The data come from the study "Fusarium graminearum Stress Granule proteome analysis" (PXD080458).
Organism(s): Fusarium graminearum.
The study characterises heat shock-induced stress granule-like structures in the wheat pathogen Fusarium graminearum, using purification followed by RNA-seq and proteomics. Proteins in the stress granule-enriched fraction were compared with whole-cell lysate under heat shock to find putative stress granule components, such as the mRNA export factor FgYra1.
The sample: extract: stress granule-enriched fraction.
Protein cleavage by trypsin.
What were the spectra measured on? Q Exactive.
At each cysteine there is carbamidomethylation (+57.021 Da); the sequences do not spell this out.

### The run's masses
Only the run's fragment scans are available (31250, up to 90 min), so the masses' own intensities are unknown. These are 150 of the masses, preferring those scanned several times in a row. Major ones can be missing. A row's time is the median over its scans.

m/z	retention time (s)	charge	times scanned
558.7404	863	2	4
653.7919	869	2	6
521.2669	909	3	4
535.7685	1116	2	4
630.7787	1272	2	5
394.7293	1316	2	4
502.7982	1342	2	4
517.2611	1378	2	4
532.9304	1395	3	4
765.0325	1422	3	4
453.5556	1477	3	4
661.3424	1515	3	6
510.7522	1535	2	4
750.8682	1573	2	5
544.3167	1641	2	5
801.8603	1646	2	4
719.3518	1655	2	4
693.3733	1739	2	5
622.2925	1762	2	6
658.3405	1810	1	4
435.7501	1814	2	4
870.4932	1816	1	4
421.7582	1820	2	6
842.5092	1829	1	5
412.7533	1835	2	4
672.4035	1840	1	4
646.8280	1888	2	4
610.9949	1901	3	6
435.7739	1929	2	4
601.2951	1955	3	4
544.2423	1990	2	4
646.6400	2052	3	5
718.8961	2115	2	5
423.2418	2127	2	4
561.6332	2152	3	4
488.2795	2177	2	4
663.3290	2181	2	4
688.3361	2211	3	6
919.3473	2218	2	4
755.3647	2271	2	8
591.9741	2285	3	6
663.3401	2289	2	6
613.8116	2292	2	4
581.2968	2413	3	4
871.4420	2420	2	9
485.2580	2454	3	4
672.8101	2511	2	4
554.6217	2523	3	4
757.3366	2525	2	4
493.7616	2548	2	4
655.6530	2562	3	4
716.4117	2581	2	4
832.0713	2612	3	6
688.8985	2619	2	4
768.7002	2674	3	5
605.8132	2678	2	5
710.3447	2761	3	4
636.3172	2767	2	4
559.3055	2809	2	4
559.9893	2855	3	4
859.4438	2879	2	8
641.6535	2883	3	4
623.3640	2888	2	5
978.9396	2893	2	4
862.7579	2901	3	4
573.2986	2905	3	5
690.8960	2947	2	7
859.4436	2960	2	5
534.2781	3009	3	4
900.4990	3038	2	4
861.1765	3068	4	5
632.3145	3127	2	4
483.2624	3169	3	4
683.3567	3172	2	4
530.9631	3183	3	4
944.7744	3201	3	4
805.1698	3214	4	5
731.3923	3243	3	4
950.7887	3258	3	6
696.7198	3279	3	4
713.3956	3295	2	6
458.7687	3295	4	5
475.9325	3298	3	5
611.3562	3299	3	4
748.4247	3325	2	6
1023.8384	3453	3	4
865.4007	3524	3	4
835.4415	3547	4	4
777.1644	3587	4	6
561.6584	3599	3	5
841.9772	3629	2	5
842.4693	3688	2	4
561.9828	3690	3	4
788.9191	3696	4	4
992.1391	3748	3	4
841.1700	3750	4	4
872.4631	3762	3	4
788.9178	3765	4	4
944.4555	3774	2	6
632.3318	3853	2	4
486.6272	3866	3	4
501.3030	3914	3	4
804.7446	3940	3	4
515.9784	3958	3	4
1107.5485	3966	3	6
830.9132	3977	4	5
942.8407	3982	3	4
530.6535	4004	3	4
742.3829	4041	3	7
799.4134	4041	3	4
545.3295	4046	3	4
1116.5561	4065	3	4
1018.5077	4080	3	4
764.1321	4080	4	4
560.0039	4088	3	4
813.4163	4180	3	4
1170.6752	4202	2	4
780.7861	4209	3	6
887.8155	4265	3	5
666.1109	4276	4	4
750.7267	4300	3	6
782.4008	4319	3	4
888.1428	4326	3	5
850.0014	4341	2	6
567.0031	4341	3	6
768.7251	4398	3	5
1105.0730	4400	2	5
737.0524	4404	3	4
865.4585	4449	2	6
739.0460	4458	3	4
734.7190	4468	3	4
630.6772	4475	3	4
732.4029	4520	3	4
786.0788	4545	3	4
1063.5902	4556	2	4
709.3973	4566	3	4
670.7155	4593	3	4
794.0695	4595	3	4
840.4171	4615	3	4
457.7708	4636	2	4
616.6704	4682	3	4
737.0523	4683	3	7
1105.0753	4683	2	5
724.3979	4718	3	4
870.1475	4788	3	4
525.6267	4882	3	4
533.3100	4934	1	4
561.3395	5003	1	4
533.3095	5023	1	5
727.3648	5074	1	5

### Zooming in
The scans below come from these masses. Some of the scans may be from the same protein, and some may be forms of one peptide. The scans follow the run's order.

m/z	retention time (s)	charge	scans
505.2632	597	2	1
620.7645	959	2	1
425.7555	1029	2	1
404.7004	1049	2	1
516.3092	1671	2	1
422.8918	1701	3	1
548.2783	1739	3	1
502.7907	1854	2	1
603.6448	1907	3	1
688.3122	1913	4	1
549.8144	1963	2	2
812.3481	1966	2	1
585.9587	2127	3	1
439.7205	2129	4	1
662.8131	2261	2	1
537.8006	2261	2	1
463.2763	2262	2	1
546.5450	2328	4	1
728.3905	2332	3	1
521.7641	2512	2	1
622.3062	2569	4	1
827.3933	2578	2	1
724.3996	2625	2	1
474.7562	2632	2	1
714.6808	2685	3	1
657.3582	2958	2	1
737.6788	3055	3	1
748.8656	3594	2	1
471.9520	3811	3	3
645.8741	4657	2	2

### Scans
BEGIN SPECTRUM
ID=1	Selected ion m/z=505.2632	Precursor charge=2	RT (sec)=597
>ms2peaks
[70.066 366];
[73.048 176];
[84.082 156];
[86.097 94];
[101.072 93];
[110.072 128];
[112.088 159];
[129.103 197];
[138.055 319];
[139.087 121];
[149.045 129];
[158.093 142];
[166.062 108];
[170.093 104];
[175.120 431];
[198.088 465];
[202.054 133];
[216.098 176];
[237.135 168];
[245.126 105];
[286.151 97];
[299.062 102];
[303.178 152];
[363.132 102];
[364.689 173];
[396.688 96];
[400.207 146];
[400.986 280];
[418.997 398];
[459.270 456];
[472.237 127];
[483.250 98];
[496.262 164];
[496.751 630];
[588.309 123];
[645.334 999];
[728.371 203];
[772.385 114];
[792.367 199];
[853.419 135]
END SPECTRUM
Possible sequences:
  RFTQAGSSR, probability 0.65
Labelled peaks: {"101.07": "immonium Q", "112.09": "immonium R-NH3", "158.09": "y1-NH3", "175.12": "y1", "245.13": "y2-NH3", "496.26": "precursor-H2O++", "496.75": "precursor-NH3++", "853.42": "y8"}
Probably co-isolated: GSAM(+15.99)GEGVQR, 2+, precursor 504.23. Ions: b3 216.10, y2 303.18, b4 363.13, y4 459.27, y5 588.31, y6 645.33, y7 792.37

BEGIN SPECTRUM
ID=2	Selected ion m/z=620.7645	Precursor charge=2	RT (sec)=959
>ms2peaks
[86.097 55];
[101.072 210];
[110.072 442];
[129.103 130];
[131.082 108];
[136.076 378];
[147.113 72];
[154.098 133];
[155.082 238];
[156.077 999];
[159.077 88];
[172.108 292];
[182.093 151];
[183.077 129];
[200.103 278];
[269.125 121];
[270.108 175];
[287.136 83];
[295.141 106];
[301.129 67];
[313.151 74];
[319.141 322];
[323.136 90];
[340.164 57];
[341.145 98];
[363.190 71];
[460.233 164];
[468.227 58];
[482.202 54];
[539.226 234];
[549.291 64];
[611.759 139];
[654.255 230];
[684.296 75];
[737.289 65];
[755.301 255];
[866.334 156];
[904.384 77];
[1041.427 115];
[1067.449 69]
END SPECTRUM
Possible sequences:
  QASAQTN(+0.98)GYYH, probability 0.99
Labelled peaks: {"101.07": "a1", "110.07": "immonium H", "131.08": "int. AS-CO", "136.08": "immonium Y", "156.08": "y1", "159.08": "int. AS", "172.11": "a2", "182.09": "b2-H2O", "183.08": "b2-NH3", "200.10": "b2", "269.13": "b3-H2O", "270.11": "b3-NH3", "287.14": "b3", "301.13": "y2-H2O", "319.14": "y2", "340.16": "b4-H2O", "341.15": "b4-NH3", "468.23": "b5-H2O", "482.20": "y3", "539.23": "y4", "611.76": "precursor-H2O++", "654.26": "y5", "684.30": "b7-H2O", "737.29": "y6-H2O", "755.30": "y6", "866.33": "y7-NH3", "904.38": "b9-H2O", "1041.43": "y9", "1067.45": "b10-H2O"}

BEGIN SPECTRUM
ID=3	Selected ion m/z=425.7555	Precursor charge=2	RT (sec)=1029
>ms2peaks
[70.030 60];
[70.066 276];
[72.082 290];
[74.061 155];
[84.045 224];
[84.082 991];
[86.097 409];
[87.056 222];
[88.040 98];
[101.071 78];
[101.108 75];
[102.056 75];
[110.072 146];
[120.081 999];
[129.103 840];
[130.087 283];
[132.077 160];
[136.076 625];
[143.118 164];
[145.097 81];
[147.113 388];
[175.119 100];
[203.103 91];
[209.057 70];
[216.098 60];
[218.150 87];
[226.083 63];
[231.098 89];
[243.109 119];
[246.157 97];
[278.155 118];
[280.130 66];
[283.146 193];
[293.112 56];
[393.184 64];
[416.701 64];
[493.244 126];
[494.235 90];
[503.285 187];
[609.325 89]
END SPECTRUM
Possible sequences:
  KLYEVAK, probability 0.90
Labelled peaks: {"72.08": "immonium V", "84.05": "immonium E-H2O", "84.08": "immonium K-NH3", "86.10": "immonium L/I", "101.11": "a1", "102.06": "immonium E", "129.10": "y1-H2O", "130.09": "y1-NH3", "136.08": "immonium Y", "147.11": "y1", "218.15": "y2", "609.33": "y5"}

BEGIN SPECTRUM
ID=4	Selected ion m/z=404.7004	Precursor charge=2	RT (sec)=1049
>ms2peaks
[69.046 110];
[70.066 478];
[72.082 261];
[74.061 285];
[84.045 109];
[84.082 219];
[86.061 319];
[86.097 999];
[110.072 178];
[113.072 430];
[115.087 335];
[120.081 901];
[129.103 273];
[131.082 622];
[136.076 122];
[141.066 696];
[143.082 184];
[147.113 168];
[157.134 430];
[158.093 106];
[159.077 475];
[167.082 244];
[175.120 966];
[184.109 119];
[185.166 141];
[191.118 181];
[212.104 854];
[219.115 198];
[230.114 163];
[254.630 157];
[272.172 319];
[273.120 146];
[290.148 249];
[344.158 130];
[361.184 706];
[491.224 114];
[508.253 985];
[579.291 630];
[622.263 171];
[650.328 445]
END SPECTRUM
Possible sequences:
  GTAAFADR, probability 0.99
Labelled peaks: {"74.06": "immonium T", "115.09": "int. AA-CO", "120.08": "immonium F", "131.08": "a2", "141.07": "b2-H2O", "143.08": "int. AA", "158.09": "y1-NH3", "159.08": "b2", "175.12": "y1", "191.12": "int. AF-CO", "212.10": "b3-H2O", "219.12": "int. AF", "230.11": "b3", "254.63": "y4++", "273.12": "y2-NH3", "290.15": "y2", "344.16": "y3-NH3", "361.18": "y3", "491.22": "y4-NH3", "508.25": "y4", "579.29": "y5", "650.33": "y6"}

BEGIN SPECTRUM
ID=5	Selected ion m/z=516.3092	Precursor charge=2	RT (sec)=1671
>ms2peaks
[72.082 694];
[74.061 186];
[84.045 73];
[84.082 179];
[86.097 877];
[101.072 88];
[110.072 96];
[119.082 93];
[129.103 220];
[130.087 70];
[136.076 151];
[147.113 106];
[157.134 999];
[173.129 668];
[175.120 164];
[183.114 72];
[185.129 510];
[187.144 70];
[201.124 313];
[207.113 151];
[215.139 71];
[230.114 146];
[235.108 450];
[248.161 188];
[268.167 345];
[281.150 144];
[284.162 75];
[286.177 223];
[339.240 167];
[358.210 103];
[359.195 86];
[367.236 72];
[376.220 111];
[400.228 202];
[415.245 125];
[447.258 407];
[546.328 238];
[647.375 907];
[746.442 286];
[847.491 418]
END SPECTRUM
Possible sequences:
  ALTVTVAQTK, probability 0.99
Labelled peaks: {"72.08": "immonium V", "74.06": "immonium T", "84.05": "immonium Q-NH3", "84.08": "immonium K-NH3", "86.10": "immonium L/I", "101.07": "immonium Q", "129.10": "y1-H2O", "130.09": "y1-NH3", "147.11": "y1", "157.13": "a2", "173.13": "int. TV-CO", "183.11": "int. TV-H2O", "185.13": "b2", "187.14": "int. LT-CO", "201.12": "int. TV", "215.14": "int. LT", "230.11": "int. QT", "248.16": "y2", "268.17": "b3-H2O", "286.18": "b3", "358.21": "y3-H2O", "359.20": "y3-NH3", "367.24": "b4-H2O", "376.22": "y3", "415.25": "y8-H2O++", "447.26": "y4", "546.33": "y5", "647.38": "y6", "746.44": "y7", "847.49": "y8"}

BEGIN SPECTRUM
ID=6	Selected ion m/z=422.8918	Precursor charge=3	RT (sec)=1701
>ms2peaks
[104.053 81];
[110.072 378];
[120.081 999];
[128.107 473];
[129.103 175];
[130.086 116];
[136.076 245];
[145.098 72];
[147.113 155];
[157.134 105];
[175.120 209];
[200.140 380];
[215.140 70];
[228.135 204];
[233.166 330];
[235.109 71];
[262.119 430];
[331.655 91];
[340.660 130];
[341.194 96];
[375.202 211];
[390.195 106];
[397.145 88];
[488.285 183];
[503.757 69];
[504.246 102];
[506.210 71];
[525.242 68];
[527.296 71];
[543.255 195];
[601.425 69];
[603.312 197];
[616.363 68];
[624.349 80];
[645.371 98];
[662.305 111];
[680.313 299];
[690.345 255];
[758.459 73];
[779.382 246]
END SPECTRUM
Possible sequences:
  LFNIVHSDGHK, probability 0.99
Labelled peaks: {"110.07": "immonium H", "120.08": "immonium F", "129.10": "y1-H2O", "130.09": "y1-NH3", "147.11": "y1", "200.14": "int. NI-CO", "228.14": "int. NI", "233.17": "a2", "262.12": "int. FN", "331.66": "y6-H2O++", "340.66": "y6++", "341.19": "y3", "375.20": "b3", "390.20": "y7++", "397.15": "int. HSDG", "488.29": "b4", "503.76": "y9++", "525.24": "y5-H2O", "543.26": "y5", "662.31": "y6-H2O", "680.31": "y6", "779.38": "y7"}

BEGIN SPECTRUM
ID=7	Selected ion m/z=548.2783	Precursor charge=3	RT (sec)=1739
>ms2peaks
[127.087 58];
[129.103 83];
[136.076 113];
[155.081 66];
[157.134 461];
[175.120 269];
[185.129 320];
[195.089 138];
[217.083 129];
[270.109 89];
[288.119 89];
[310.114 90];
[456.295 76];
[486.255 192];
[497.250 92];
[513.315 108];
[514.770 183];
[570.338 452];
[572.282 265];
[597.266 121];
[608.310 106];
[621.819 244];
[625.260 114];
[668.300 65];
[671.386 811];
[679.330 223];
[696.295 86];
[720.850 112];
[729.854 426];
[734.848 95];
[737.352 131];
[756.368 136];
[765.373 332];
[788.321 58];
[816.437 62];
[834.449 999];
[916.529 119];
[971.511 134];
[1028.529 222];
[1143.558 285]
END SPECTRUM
Possible sequences:
  IATDVDGHYTGGPAIR, probability 0.99
Labelled peaks: {"127.09": "int. GP-CO", "136.08": "immonium Y", "155.08": "int. GP", "157.13": "a2", "175.12": "y1", "185.13": "b2", "195.09": "int. GH", "217.08": "int. TD", "270.11": "int. ATD-H2O", "288.12": "int. ATD", "310.11": "int. DGH", "456.30": "y4", "486.26": "y9++", "513.32": "y5", "514.77": "y10++", "570.34": "y6", "572.28": "y11++", "621.82": "y12++", "671.39": "y7", "679.33": "y13++", "720.85": "y14-H2O++", "729.85": "y14++", "756.37": "y15-H2O++", "765.37": "y15++", "816.44": "y8-H2O", "834.45": "y8", "971.51": "y9", "1028.53": "y10", "1143.56": "y11"}

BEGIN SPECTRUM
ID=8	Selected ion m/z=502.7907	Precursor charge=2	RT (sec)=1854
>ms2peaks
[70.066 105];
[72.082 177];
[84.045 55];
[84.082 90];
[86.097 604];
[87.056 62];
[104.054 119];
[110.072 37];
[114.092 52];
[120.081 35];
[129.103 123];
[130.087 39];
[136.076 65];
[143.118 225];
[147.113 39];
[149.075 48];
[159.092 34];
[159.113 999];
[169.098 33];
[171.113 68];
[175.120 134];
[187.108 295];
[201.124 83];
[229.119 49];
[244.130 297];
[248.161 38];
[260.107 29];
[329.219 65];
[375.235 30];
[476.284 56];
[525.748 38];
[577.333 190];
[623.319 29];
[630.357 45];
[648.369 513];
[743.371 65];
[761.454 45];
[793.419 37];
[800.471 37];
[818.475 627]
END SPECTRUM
Possible sequences:
  SVGIATTSLR, probability 0.99
Labelled peaks: {"72.08": "immonium V", "86.10": "immonium L/I", "143.12": "int. GI-CO", "159.11": "a2", "169.10": "b2-H2O", "171.11": "int. GI", "175.12": "y1", "187.11": "b2", "201.12": "int. SL", "244.13": "b3", "375.24": "y3", "476.28": "y4", "577.33": "y5", "648.37": "y6", "761.45": "y7", "800.47": "y8-H2O", "818.48": "y8"}

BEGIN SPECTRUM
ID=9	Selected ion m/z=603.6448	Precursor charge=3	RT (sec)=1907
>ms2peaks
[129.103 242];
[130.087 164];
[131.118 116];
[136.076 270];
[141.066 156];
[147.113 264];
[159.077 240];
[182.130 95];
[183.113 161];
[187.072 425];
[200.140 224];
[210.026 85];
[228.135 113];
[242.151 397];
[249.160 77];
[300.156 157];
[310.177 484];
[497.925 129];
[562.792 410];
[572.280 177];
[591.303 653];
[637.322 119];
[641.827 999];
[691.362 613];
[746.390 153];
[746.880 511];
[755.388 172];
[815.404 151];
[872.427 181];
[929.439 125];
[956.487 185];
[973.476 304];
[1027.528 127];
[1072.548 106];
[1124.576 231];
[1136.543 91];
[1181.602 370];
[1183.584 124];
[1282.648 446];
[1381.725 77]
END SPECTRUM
Possible sequences:
  GEIQVTGPAYRPTEYK, probability 0.99
Labelled peaks: {"129.10": "y1-H2O", "130.09": "y1-NH3", "136.08": "immonium Y", "147.11": "y1", "159.08": "a2", "187.07": "b2", "200.14": "int. QV-CO", "228.14": "int. QV", "242.15": "int. IQ", "300.16": "b3", "310.18": "y2", "562.79": "y9++", "591.30": "y10++", "637.32": "y5", "641.83": "y11++", "691.36": "y12++", "746.39": "y13-H2O++", "746.88": "y13-NH3++", "755.39": "y13++", "956.49": "y7", "1027.53": "y8", "1124.58": "y9", "1181.60": "y10", "1282.65": "y11", "1381.73": "y12"}

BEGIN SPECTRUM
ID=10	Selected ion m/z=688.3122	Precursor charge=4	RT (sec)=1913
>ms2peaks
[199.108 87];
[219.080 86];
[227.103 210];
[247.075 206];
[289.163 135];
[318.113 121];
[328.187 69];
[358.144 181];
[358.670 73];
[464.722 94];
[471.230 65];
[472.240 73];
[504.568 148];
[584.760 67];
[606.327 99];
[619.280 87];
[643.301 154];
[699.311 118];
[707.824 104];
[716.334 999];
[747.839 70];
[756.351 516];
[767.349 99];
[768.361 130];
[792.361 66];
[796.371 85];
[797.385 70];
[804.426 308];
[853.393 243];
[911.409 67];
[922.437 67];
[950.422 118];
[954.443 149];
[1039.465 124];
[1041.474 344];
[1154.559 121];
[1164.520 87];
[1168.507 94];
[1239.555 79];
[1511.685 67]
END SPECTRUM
Possible sequences:
  MDALQHASGQEAPEMLSTHPSNENR, probability 0.99
Labelled peaks: {"199.11": "int. PE-CO", "219.08": "a2", "227.10": "int. PE", "247.08": "b2", "289.16": "y2", "318.11": "b3", "358.14": "int. PEM", "358.67": "y6++", "471.23": "int. PEML", "504.57": "y13+++", "584.76": "b11++", "619.28": "y5", "643.30": "y11++", "699.31": "y6-NH3", "707.82": "y12++", "716.33": "y6", "747.84": "y13-NH3++", "756.35": "y13++", "767.35": "b7", "853.39": "y7", "911.41": "b9", "954.44": "y8", "1039.47": "b10", "1041.47": "y9", "1154.56": "y10", "1168.51": "b11", "1239.56": "b12", "1511.69": "y13"}

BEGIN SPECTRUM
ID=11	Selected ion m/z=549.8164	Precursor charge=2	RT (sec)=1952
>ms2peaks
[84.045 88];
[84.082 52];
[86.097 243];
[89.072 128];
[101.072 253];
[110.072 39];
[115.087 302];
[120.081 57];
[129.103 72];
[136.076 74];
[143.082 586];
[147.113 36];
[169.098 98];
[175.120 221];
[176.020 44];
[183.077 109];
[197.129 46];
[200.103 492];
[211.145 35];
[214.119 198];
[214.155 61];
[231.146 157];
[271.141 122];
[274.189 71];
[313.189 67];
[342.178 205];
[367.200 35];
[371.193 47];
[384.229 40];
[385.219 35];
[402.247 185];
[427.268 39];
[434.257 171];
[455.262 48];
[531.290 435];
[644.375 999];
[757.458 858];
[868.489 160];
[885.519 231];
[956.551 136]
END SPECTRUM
Possible sequences:
  AAAQIIEQVR, probability 0.99
Labelled peaks: {"84.05": "immonium E-H2O", "86.10": "immonium L/I", "101.07": "immonium Q", "115.09": "a2", "143.08": "b2", "175.12": "y1", "200.10": "int. AQ", "214.12": "b3", "271.14": "int. AAQ", "274.19": "y2", "313.19": "int. AQI", "342.18": "b4", "371.19": "int. IEQ", "385.22": "y3-NH3", "402.25": "y3", "427.27": "a5", "434.26": "y7-H2O++", "455.26": "b5", "531.29": "y4", "644.38": "y5", "757.46": "y6", "868.49": "y7-NH3", "885.52": "y7", "956.55": "y8"}

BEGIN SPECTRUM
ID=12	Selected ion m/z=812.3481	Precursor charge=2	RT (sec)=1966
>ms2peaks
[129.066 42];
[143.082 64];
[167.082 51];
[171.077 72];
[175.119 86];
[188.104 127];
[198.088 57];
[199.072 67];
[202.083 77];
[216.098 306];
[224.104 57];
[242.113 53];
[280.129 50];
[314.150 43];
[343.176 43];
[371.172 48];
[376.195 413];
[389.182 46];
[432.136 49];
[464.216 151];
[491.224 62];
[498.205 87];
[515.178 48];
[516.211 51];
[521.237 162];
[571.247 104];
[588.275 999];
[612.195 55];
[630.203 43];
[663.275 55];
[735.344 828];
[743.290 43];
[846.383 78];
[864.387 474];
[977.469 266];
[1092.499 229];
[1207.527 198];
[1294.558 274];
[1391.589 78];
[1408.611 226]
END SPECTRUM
Possible sequences:
  NTNSDDLEFPDSNR, probability 0.99
Labelled peaks: {"175.12": "y1", "188.10": "a2", "198.09": "b2-H2O", "199.07": "b2-NH3", "202.08": "int. NS", "216.10": "b2", "376.20": "y3", "432.14": "int. NSDD", "491.22": "y4", "515.18": "b5-NH3", "571.25": "y5-NH3", "588.28": "y5", "630.20": "b6-NH3", "735.34": "y6", "743.29": "b7-NH3", "846.38": "y7-H2O", "864.39": "y7", "977.47": "y8", "1092.50": "y9", "1207.53": "y10", "1294.56": "y11", "1408.61": "y12"}

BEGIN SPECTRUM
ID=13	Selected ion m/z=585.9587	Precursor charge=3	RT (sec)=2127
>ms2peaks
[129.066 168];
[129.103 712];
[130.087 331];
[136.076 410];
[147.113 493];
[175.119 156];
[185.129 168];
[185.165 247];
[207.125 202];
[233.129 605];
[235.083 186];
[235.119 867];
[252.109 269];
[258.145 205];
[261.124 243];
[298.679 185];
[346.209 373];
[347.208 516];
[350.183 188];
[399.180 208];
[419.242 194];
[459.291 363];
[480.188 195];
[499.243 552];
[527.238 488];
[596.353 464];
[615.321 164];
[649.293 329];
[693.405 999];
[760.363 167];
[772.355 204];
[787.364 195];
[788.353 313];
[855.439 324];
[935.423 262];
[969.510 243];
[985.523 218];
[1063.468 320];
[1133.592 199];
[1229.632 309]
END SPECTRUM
Possible sequences:
  GAFNHPYFEPHLAQK, probability 0.99
Labelled peaks: {"129.07": "b2", "129.10": "y1-H2O", "130.09": "y1-NH3", "136.08": "immonium Y", "147.11": "y1", "185.13": "int. LA", "207.13": "int. HP-CO", "233.13": "int. PY-CO", "235.12": "int. HP", "252.11": "int. NH", "258.15": "y2-NH3", "261.12": "int. PY", "298.68": "y5++", "346.21": "y3", "347.21": "y6++", "399.18": "int. FNH", "419.24": "int. PHLA", "459.29": "y4", "499.24": "a5", "527.24": "b5", "596.35": "y5", "615.32": "y10++", "649.29": "b11++", "693.41": "y6", "969.51": "y8", "1063.47": "b9", "1229.63": "y10"}

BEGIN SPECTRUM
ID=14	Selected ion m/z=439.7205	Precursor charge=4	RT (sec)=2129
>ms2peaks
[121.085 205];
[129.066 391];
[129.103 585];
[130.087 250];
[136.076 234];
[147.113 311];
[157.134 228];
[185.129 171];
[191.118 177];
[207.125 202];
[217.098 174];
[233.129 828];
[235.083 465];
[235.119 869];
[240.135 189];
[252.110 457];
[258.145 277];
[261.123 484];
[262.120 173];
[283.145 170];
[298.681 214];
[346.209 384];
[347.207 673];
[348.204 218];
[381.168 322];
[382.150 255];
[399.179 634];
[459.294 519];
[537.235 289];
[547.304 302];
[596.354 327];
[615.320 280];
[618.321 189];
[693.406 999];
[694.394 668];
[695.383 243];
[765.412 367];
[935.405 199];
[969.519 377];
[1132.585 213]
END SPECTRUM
Same neutral mass as scan 13, at another charge and at about the same time. Shared peaks include scan 13's y3, y4, y5, y5++, y6, y6++, y8 and y10++.
Possible sequences:
  GAFNHPYFEPHLAQK, probability 0.99
Labelled peaks: {"129.07": "b2", "129.10": "y1-H2O", "130.09": "y1-NH3", "136.08": "immonium Y", "147.11": "y1", "258.15": "y2-NH3", "298.68": "y5++", "346.21": "y3", "347.21": "y6++", "348.20": "int. PHL", "399.18": "int. FNH", "459.29": "y4", "537.24": "int. PYFE", "547.30": "int. PHLAQ", "596.35": "y5", "615.32": "y10++", "693.41": "y6", "969.52": "y8", "1132.59": "y9"}

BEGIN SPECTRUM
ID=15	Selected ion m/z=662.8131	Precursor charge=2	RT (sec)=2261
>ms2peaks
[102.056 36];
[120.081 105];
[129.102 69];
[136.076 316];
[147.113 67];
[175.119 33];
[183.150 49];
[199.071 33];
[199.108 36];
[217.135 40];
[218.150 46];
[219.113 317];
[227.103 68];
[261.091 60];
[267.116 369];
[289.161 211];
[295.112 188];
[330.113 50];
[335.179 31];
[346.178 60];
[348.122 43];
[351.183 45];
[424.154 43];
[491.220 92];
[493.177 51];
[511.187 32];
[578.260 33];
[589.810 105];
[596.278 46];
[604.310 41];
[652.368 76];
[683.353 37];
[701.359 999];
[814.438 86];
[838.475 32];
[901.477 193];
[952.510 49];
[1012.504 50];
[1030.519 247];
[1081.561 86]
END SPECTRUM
Possible sequences:
  YMESLPISDGGR, probability 0.99
Labelled peaks: {"102.06": "immonium E", "136.08": "immonium Y", "175.12": "y1", "261.09": "int. ME", "267.12": "a2", "289.16": "y3", "295.11": "b2", "330.11": "int. MES-H2O", "348.12": "int. MES", "351.18": "y7++", "424.15": "b3", "491.22": "y5", "493.18": "b4-H2O", "511.19": "b4", "604.31": "y6", "683.35": "y7-H2O", "701.36": "y7", "814.44": "y8", "901.48": "y9", "1012.50": "y10-H2O", "1030.52": "y10"}

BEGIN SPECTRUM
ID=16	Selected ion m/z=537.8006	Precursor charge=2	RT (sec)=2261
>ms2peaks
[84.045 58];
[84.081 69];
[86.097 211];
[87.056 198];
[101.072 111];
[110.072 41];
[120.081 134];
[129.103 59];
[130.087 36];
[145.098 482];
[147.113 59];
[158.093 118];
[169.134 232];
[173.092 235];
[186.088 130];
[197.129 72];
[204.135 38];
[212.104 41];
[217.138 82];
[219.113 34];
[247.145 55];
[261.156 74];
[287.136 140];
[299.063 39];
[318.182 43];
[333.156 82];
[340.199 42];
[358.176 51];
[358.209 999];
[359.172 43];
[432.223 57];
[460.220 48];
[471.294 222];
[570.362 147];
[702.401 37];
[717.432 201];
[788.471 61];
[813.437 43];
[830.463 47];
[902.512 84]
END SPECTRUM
Possible sequences:
  TANAFVLPGGK, probability 0.99
Labelled peaks: {"84.08": "immonium K-NH3", "86.10": "immonium L/I", "87.06": "immonium N", "120.08": "immonium F", "129.10": "y1-H2O", "130.09": "y1-NH3", "145.10": "a2", "147.11": "y1", "158.09": "int. AN-CO", "173.09": "b2", "186.09": "int. AN", "204.14": "y2", "212.10": "int. PGG", "219.11": "int. AF", "247.15": "int. FV", "261.16": "y3", "287.14": "b3", "318.18": "int. AFV", "333.16": "int. NAF", "340.20": "y4-H2O", "358.18": "b4", "358.21": "y4", "432.22": "int. NAFV", "471.29": "y5", "570.36": "y6", "717.43": "y7", "788.47": "y8", "902.51": "y9"}

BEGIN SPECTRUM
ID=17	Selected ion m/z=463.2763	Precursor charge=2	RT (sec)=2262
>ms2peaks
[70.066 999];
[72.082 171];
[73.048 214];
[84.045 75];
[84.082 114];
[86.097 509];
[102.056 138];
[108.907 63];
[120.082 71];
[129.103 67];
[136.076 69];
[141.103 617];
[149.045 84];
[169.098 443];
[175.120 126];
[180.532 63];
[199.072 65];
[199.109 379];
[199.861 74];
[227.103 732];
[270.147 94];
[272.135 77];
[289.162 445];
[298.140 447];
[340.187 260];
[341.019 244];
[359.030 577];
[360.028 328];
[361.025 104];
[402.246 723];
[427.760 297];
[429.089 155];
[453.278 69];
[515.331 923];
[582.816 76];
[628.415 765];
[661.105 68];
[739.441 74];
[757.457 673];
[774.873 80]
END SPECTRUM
Possible sequences:
  APEILLGGR, probability 0.99
Labelled peaks: {"70.07": "immonium P", "84.05": "immonium E-H2O", "86.10": "immonium L/I", "102.06": "immonium E", "141.10": "a2", "169.10": "b2", "175.12": "y1", "199.11": "int. PE-CO", "227.10": "int. PE", "270.15": "a3", "272.14": "y3-NH3", "289.16": "y3", "298.14": "b3", "340.19": "int. PEI", "402.25": "y4", "427.76": "y8++", "515.33": "y5", "628.42": "y6", "739.44": "y7-H2O", "757.46": "y7"}

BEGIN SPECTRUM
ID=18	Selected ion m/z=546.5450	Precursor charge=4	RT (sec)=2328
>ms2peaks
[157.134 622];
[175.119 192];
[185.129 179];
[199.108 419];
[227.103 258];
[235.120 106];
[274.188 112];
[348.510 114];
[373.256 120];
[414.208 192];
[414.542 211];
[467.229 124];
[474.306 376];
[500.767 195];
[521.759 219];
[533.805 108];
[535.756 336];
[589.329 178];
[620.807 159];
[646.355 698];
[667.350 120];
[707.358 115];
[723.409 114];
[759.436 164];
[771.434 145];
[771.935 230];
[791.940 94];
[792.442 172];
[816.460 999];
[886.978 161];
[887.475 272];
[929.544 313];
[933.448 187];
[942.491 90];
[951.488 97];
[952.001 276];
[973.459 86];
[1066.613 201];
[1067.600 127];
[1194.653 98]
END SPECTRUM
Possible sequences:
  ALPEGSSPHLQHLGLGDTVVR, probability 0.99
Labelled peaks: {"157.13": "a2", "175.12": "y1", "185.13": "b2", "199.11": "int. PE-CO", "227.10": "int. PE", "235.12": "int. PH", "274.19": "y2", "373.26": "y3", "474.31": "y4", "533.81": "y10++", "589.33": "y5", "646.36": "y6", "759.44": "y7", "771.43": "y14++", "771.94": "y14++ isotope", "816.46": "y8", "886.98": "y17++", "887.48": "y17++ isotope", "929.54": "y9", "942.49": "y18-H2O++", "951.49": "y18++", "1194.65": "y11"}

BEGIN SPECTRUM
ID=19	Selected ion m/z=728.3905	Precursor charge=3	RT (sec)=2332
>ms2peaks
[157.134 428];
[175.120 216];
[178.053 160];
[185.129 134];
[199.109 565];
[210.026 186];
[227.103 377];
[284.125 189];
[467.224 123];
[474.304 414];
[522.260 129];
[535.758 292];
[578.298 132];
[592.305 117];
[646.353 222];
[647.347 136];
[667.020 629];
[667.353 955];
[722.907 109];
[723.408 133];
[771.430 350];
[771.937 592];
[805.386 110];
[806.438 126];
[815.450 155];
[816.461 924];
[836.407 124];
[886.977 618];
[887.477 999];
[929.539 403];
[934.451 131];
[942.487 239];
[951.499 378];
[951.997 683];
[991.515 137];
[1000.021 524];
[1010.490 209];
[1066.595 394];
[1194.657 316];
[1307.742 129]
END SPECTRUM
Same neutral mass as scan 18, at another charge and at about the same time. The peaks in common include scan 18's y4, y6, y8, y9, y11, y14++, y17++ and y18++.
Possible sequences:
  ALPEGSSPHLQHLGLGDTVVR, probability 0.99
Labelled peaks: {"157.13": "a2", "175.12": "y1", "185.13": "b2", "199.11": "int. PE-CO", "227.10": "int. PE", "284.13": "int. PEG", "474.30": "y4", "646.35": "y6", "667.02": "y19+++", "667.35": "y19+++ isotope", "722.91": "y13++", "723.41": "y13++ isotope", "771.43": "y14++", "771.94": "y14++ isotope", "806.44": "y15-NH3++", "816.46": "y8", "886.98": "y17++", "887.48": "y17++ isotope", "929.54": "y9", "942.49": "y18-H2O++", "951.50": "y18++", "952.00": "y18++ isotope", "991.52": "y19-NH3++", "1000.02": "y19++", "1066.60": "y10", "1194.66": "y11", "1307.74": "y12"}

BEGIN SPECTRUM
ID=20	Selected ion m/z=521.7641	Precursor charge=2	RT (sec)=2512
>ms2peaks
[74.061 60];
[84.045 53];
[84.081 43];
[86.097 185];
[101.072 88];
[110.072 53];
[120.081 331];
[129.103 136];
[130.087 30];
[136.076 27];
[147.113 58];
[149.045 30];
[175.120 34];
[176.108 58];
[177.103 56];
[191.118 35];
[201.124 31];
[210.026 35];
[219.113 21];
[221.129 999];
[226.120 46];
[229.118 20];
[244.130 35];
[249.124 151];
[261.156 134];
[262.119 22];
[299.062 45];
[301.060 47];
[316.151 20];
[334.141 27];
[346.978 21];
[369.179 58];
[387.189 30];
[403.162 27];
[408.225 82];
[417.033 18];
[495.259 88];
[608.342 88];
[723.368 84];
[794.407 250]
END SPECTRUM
Possible sequences:
  TFADLSFNK, probability 0.99
Labelled peaks: {"74.06": "a1", "84.08": "immonium K-NH3", "86.10": "immonium L/I", "120.08": "immonium F", "129.10": "y1-H2O", "130.09": "y1-NH3", "147.11": "y1", "191.12": "int. FA-CO", "201.12": "int. LS", "219.11": "int. FA", "221.13": "a2", "229.12": "int. DL", "244.13": "y2-NH3", "249.12": "b2", "261.16": "y2", "262.12": "int. FN", "316.15": "int. DLS", "334.14": "int. FAD", "387.19": "int. ADLS", "408.23": "y3", "495.26": "y4", "608.34": "y5", "723.37": "y6", "794.41": "y7"}

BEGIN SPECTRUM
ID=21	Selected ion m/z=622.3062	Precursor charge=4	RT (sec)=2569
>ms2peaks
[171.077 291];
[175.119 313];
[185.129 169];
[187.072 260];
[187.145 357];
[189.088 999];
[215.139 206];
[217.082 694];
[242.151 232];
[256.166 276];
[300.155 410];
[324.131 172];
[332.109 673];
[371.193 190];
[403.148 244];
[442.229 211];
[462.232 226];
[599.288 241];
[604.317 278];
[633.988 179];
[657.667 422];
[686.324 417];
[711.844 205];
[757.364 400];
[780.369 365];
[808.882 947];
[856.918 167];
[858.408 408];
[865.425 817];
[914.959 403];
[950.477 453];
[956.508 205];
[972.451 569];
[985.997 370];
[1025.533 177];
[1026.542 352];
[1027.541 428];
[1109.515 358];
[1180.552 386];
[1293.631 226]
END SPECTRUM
Possible sequences:
  SEDALAAVLGHEIAHNTASHASER, probability 0.99
Labelled peaks: {"175.12": "y1", "185.13": "int. AL", "187.07": "int. DA", "189.09": "a2", "217.08": "b2", "242.15": "int. AAV", "256.17": "int. ALA", "300.16": "int. DAL", "324.13": "int. GHE", "332.11": "b3", "371.19": "int. DALA", "403.15": "b4", "462.23": "y4", "599.29": "y5", "633.99": "y18+++", "657.67": "y19+++", "686.32": "y6", "711.84": "y13++", "780.37": "y14++", "808.88": "y15++", "856.92": "b17-NH3++", "858.41": "y8", "865.43": "b17++", "914.96": "y17++", "950.48": "y18++", "972.45": "y9", "986.00": "y19++", "1109.52": "y10", "1180.55": "y11", "1293.63": "y12"}

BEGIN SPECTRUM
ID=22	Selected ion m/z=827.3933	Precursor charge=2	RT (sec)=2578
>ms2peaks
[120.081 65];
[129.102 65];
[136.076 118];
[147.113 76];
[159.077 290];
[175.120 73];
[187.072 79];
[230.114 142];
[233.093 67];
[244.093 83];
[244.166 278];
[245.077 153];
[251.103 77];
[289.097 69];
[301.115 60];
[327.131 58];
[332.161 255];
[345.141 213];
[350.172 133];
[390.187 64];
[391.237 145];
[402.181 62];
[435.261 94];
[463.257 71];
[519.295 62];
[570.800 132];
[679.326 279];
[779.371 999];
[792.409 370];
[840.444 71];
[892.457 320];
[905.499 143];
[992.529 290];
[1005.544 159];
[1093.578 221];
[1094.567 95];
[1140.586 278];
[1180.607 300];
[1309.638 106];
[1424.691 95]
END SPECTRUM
Possible sequences:
  TGADESTSIICQFPK, probability 0.99
Labelled peaks: {"120.08": "immonium F", "129.10": "y1-H2O", "147.11": "y1", "159.08": "b2", "187.07": "int. AD", "230.11": "b3", "244.09": "int. GAD", "244.17": "y2", "245.08": "int. DE", "289.10": "int. CQ", "327.13": "b4-H2O", "345.14": "b4", "391.24": "y3", "402.18": "int. ICQ", "519.30": "y4", "679.33": "y5", "792.41": "y6", "905.50": "y7", "992.53": "y8", "1093.58": "y9", "1180.61": "y10", "1309.64": "y11"}

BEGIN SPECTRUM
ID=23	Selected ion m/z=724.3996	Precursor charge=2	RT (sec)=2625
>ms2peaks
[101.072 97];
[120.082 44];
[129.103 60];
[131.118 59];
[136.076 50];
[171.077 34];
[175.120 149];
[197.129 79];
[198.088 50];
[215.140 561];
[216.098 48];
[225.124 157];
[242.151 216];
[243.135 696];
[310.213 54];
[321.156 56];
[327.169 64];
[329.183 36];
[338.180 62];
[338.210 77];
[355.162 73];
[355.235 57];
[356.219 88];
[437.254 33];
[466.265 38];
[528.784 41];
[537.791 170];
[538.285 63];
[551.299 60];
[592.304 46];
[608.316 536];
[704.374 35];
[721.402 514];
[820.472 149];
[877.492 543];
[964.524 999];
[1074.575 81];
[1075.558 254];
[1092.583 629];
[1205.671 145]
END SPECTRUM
Possible sequences:
  ELIQSGVIGNVYR, probability 0.99
Labelled peaks: {"101.07": "immonium Q", "136.08": "immonium Y", "175.12": "y1", "198.09": "int. QS-H2O", "215.14": "a2", "216.10": "int. QS", "225.12": "b2-H2O", "242.15": "int. IQ", "243.14": "b2", "321.16": "y2-NH3", "329.18": "int. IQS", "338.18": "y2", "338.21": "b3-H2O", "355.24": "int. LIQ", "356.22": "b3", "437.25": "y3", "466.27": "b4-H2O", "537.79": "y10-H2O++", "538.29": "y10-NH3++", "551.30": "y4", "608.32": "y5", "704.37": "y6-NH3", "721.40": "y6", "820.47": "y7", "877.49": "y8", "964.52": "y9", "1074.58": "y10-H2O", "1075.56": "y10-NH3", "1092.58": "y10", "1205.67": "y11"}

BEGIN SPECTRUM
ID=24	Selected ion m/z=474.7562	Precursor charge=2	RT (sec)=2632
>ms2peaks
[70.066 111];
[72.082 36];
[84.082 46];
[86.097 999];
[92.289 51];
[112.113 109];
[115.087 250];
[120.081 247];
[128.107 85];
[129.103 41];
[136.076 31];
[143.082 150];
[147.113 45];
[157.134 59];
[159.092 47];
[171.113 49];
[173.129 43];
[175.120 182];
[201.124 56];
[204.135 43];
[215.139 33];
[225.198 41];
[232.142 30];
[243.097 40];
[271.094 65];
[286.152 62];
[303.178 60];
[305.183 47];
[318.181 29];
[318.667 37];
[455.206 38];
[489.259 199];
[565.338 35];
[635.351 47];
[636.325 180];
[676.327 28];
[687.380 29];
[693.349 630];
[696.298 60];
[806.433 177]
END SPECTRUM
Possible sequences:
  AALGFWQR, probability 0.99
Labelled peaks: {"86.10": "immonium L/I", "115.09": "a2", "120.08": "immonium F", "143.08": "b2", "159.09": "immonium W", "171.11": "int. LG", "175.12": "y1", "286.15": "y2-NH3", "303.18": "y2", "318.18": "int. LGF", "318.67": "y4++", "489.26": "y3", "636.33": "y4", "676.33": "y5-NH3", "693.35": "y5", "806.43": "y6"}

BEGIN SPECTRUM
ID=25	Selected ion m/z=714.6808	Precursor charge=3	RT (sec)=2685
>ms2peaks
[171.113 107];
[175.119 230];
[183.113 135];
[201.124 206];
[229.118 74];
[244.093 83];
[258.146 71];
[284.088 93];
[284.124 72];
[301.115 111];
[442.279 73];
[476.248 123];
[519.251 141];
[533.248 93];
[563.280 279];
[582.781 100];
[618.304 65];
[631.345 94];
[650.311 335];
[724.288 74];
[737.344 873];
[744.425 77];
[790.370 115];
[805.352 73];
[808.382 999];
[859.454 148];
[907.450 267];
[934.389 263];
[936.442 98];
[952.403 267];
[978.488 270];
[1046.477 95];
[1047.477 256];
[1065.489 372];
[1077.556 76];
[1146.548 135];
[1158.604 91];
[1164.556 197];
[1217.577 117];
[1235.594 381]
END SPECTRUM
Possible sequences:
  EVDDVQHEIVAVASSSSVDR, probability 0.99
Labelled peaks: {"171.11": "int. VA", "175.12": "y1", "201.12": "a2", "229.12": "b2", "258.15": "int. VAS", "476.25": "y4", "533.25": "b9++", "563.28": "y5", "582.78": "b10++", "618.30": "b11++", "650.31": "y6", "737.34": "y7", "805.35": "b7-H2O", "808.38": "y8", "907.45": "y9", "934.39": "b8-H2O", "952.40": "b8", "978.49": "y10", "1047.48": "b9-H2O", "1065.49": "b9", "1077.56": "y11", "1146.55": "b10-H2O", "1164.56": "b10", "1217.58": "b11-H2O", "1235.59": "b11"}

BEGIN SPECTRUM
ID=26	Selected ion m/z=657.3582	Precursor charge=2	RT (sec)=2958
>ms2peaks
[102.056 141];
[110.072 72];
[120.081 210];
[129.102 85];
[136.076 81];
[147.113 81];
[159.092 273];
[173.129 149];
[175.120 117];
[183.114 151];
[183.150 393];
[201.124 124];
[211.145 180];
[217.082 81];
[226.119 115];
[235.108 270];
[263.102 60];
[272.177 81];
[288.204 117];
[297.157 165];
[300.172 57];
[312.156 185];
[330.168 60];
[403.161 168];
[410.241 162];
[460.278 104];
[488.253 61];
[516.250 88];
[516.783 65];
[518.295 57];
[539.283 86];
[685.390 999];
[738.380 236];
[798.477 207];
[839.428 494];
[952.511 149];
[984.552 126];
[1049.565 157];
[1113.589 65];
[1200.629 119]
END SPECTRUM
Possible sequences:
  ISEWLPQALEK, probability 0.99
Labelled peaks: {"102.06": "immonium E", "129.10": "y1-H2O", "147.11": "y1", "159.09": "immonium W", "173.13": "a2", "183.11": "b2-H2O", "183.15": "int. LP-CO", "201.12": "b2", "211.15": "int. LP", "217.08": "int. SE", "226.12": "int. PQ", "272.18": "int. WL-CO", "297.16": "int. PQA", "300.17": "int. WL", "312.16": "b3-H2O", "330.17": "b3", "403.16": "int. SEW", "410.24": "int. LPQA", "460.28": "y4", "488.25": "a4", "516.25": "b4", "539.28": "int. PQALE", "685.39": "y6", "798.48": "y7", "984.55": "y8", "1113.59": "y9", "1200.63": "y10"}
Probably co-isolated: DFPLTGYTEIR, 2+, precursor 656.33. Ions: y1 175.12, b2 263.10, y2 288.20, y4 518.30, y6 738.38, y7 839.43, y8 952.51, y9 1049.57

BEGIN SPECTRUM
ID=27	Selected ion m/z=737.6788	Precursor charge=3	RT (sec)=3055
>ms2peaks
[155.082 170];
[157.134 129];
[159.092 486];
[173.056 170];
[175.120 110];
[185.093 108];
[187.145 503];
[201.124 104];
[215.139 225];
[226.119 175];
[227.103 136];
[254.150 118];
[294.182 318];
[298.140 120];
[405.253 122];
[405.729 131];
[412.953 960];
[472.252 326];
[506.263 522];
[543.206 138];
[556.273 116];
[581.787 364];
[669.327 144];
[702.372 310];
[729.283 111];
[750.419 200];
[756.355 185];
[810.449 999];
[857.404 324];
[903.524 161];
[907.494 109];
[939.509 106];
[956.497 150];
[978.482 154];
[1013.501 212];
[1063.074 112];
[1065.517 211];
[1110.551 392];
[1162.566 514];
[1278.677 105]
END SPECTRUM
Possible sequences:
  TLGTPSEDNWPGVTSYPDFK, probability 0.90
Labelled peaks: {"159.09": "immonium W", "187.15": "a2", "215.14": "b2", "254.15": "b3-H2O", "294.18": "y2", "506.26": "y4", "543.21": "int. PSEDN", "669.33": "y5", "729.28": "int. PSEDNW", "756.36": "y6", "857.40": "y7", "1013.50": "y9", "1110.55": "y10"}
Probably co-isolated: ISLPSFEPSEIEK, 2+, precursor 738.38. Ions: b2 201.12, y6 702.37, y8 978.48, y9 1065.52, y10 1162.57

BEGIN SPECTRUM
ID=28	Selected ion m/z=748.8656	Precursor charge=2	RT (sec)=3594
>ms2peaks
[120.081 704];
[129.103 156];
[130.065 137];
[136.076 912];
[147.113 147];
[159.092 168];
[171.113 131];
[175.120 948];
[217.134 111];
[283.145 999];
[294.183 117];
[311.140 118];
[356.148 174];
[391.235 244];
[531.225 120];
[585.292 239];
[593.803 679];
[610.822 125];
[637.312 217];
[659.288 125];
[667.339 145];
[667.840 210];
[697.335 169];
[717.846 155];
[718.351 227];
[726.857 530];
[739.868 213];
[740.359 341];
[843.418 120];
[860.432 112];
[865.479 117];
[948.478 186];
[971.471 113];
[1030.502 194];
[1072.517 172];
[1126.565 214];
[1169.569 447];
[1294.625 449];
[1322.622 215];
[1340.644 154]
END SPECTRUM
Possible sequences: no confident match

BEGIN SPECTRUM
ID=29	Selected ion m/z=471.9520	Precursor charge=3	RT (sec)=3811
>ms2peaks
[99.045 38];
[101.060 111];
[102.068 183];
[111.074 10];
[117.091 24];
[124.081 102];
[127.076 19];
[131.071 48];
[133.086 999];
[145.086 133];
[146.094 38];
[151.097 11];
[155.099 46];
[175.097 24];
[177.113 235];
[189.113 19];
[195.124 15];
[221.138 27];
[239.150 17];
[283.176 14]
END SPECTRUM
Possible sequences: unknown

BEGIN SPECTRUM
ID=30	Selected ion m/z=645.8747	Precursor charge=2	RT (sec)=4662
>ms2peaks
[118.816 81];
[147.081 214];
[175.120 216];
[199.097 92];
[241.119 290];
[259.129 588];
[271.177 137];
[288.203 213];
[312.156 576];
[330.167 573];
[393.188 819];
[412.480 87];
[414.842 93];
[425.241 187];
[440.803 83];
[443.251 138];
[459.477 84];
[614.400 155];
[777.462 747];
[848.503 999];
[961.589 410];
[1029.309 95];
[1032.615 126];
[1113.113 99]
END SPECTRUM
Possible sequences: unassigned

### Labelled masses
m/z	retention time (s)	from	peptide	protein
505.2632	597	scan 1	RFTQAGSSR (uncertain)	Peptidase M48 domain-containing protein (A0A2H3G0U7), if the peptide is right
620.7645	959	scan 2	QASAQTN(+0.98)GYYH	Cyclin-dependent kinase 1 (A0A2H3G0I7)
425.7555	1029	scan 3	KLYEVAK	D-xylose 1-dehydrogenase (NADP(+), D-xylono-1,5-lactone-forming) (A0A2H3G438)
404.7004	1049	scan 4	GTAAFADR	Peptidase M48 domain-containing protein (A0A2H3G0U7)
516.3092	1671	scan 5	ALTVTVAQTK	D-xylose 1-dehydrogenase (NADP(+), D-xylono-1,5-lactone-forming) (A0A2H3G438)
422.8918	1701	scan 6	LFNIVHSDGHK	Cyclin-dependent kinase 1 (A0A2H3G0I7)
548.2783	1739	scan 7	IATDVDGHYTGGPAIR	D-xylose 1-dehydrogenase (NADP(+), D-xylono-1,5-lactone-forming) (A0A2H3G438)
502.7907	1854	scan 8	SVGIATTSLR	D-xylose 1-dehydrogenase (NADP(+), D-xylono-1,5-lactone-forming) (A0A2H3G438)
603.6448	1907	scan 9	GEIQVTGPAYRPTEYK	D-xylose 1-dehydrogenase (NADP(+), D-xylono-1,5-lactone-forming) (A0A2H3G438)
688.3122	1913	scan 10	MDALQHASGQEAPEMLSTHPSNENR	Peptidase M48 domain-containing protein (A0A2H3G0U7)
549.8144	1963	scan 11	AAAQIIEQVR	Peptidase M48 domain-containing protein (A0A2H3G0U7)
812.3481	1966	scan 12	NTNSDDLEFPDSNR	D-xylose 1-dehydrogenase (NADP(+), D-xylono-1,5-lactone-forming) (A0A2H3G438)
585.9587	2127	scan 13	GAFNHPYFEPHLAQK	Cyclin-dependent kinase 1 (A0A2H3G0I7)
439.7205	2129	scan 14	GAFNHPYFEPHLAQK	Cyclin-dependent kinase 1 (A0A2H3G0I7)
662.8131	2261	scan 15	YMESLPISDGGR	Cyclin-dependent kinase 1 (A0A2H3G0I7)
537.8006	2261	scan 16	TANAFVLPGGK	Peptidase M48 domain-containing protein (A0A2H3G0U7)
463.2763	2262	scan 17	APEILLGGR	Cyclin-dependent kinase 1 (A0A2H3G0I7)
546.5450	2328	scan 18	ALPEGSSPHLQHLGLGDTVVR	Cyclin-dependent kinase 1 (A0A2H3G0I7)
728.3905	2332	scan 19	ALPEGSSPHLQHLGLGDTVVR	Cyclin-dependent kinase 1 (A0A2H3G0I7)
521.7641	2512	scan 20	TFADLSFNK	D-xylose 1-dehydrogenase (NADP(+), D-xylono-1,5-lactone-forming) (A0A2H3G438)
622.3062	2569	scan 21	SEDALAAVLGHEIAHNTASHASER	Peptidase M48 domain-containing protein (A0A2H3G0U7)
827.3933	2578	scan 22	TGADESTSIICQFPK	D-xylose 1-dehydrogenase (NADP(+), D-xylono-1,5-lactone-forming) (A0A2H3G438)
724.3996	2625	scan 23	ELIQSGVIGNVYR	D-xylose 1-dehydrogenase (NADP(+), D-xylono-1,5-lactone-forming) (A0A2H3G438)
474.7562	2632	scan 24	AALGFWQR	Peptidase M48 domain-containing protein (A0A2H3G0U7)
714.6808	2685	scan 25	EVDDVQHEIVAVASSSSVDR	D-xylose 1-dehydrogenase (NADP(+), D-xylono-1,5-lactone-forming) (A0A2H3G438)
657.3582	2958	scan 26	ISEWLPQALEK	Peptidase M48 domain-containing protein (A0A2H3G0U7)
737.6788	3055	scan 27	TLGTPSEDNWPGVTSYPDFK	Cyclin-dependent kinase 1 (A0A2H3G0I7)
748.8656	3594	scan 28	unassigned	-
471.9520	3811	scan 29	likely an ethoxylated polymer, in a series with steps of C2H4O	-
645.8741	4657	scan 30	unassigned	-

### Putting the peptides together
- Scans 2, 6, 13, 14, 15, 17, 18, 19 and 27: 7 peptides of Cyclin-dependent kinase 1 (FUG_LOCUS671, A0A2H3G0I7, Gibberella zeae). These scans cover residues 67-77, 92-103, 106-126, 191-199, 239-258 and 300-325 of its 325 residues.
- Scans 3, 5, 7, 8, 9, 12, 20, 22, 23 and 25: 10 peptides of D-xylose 1-dehydrogenase (NADP(+), D-xylono-1,5-lactone-forming) (FUG_LOCUS431679, A0A2H3G438, Gibberella zeae). These scans cover residues 32-51, 111-127, 150-185, 234-248, 251-276 and 282-297 of its 391 residues.
- Scans 4, 10, 11, 16, 21, 24 and 26: 7 peptides of Peptidase M48 domain-containing protein (FUG_LOCUS35104, A0A2H3G0U7, Gibberella zeae). These scans cover residues 117-126, 171-181, 194-217, 289-321, 325-335 and 343-350 of its 390 residues. Scan 1 may belong here too.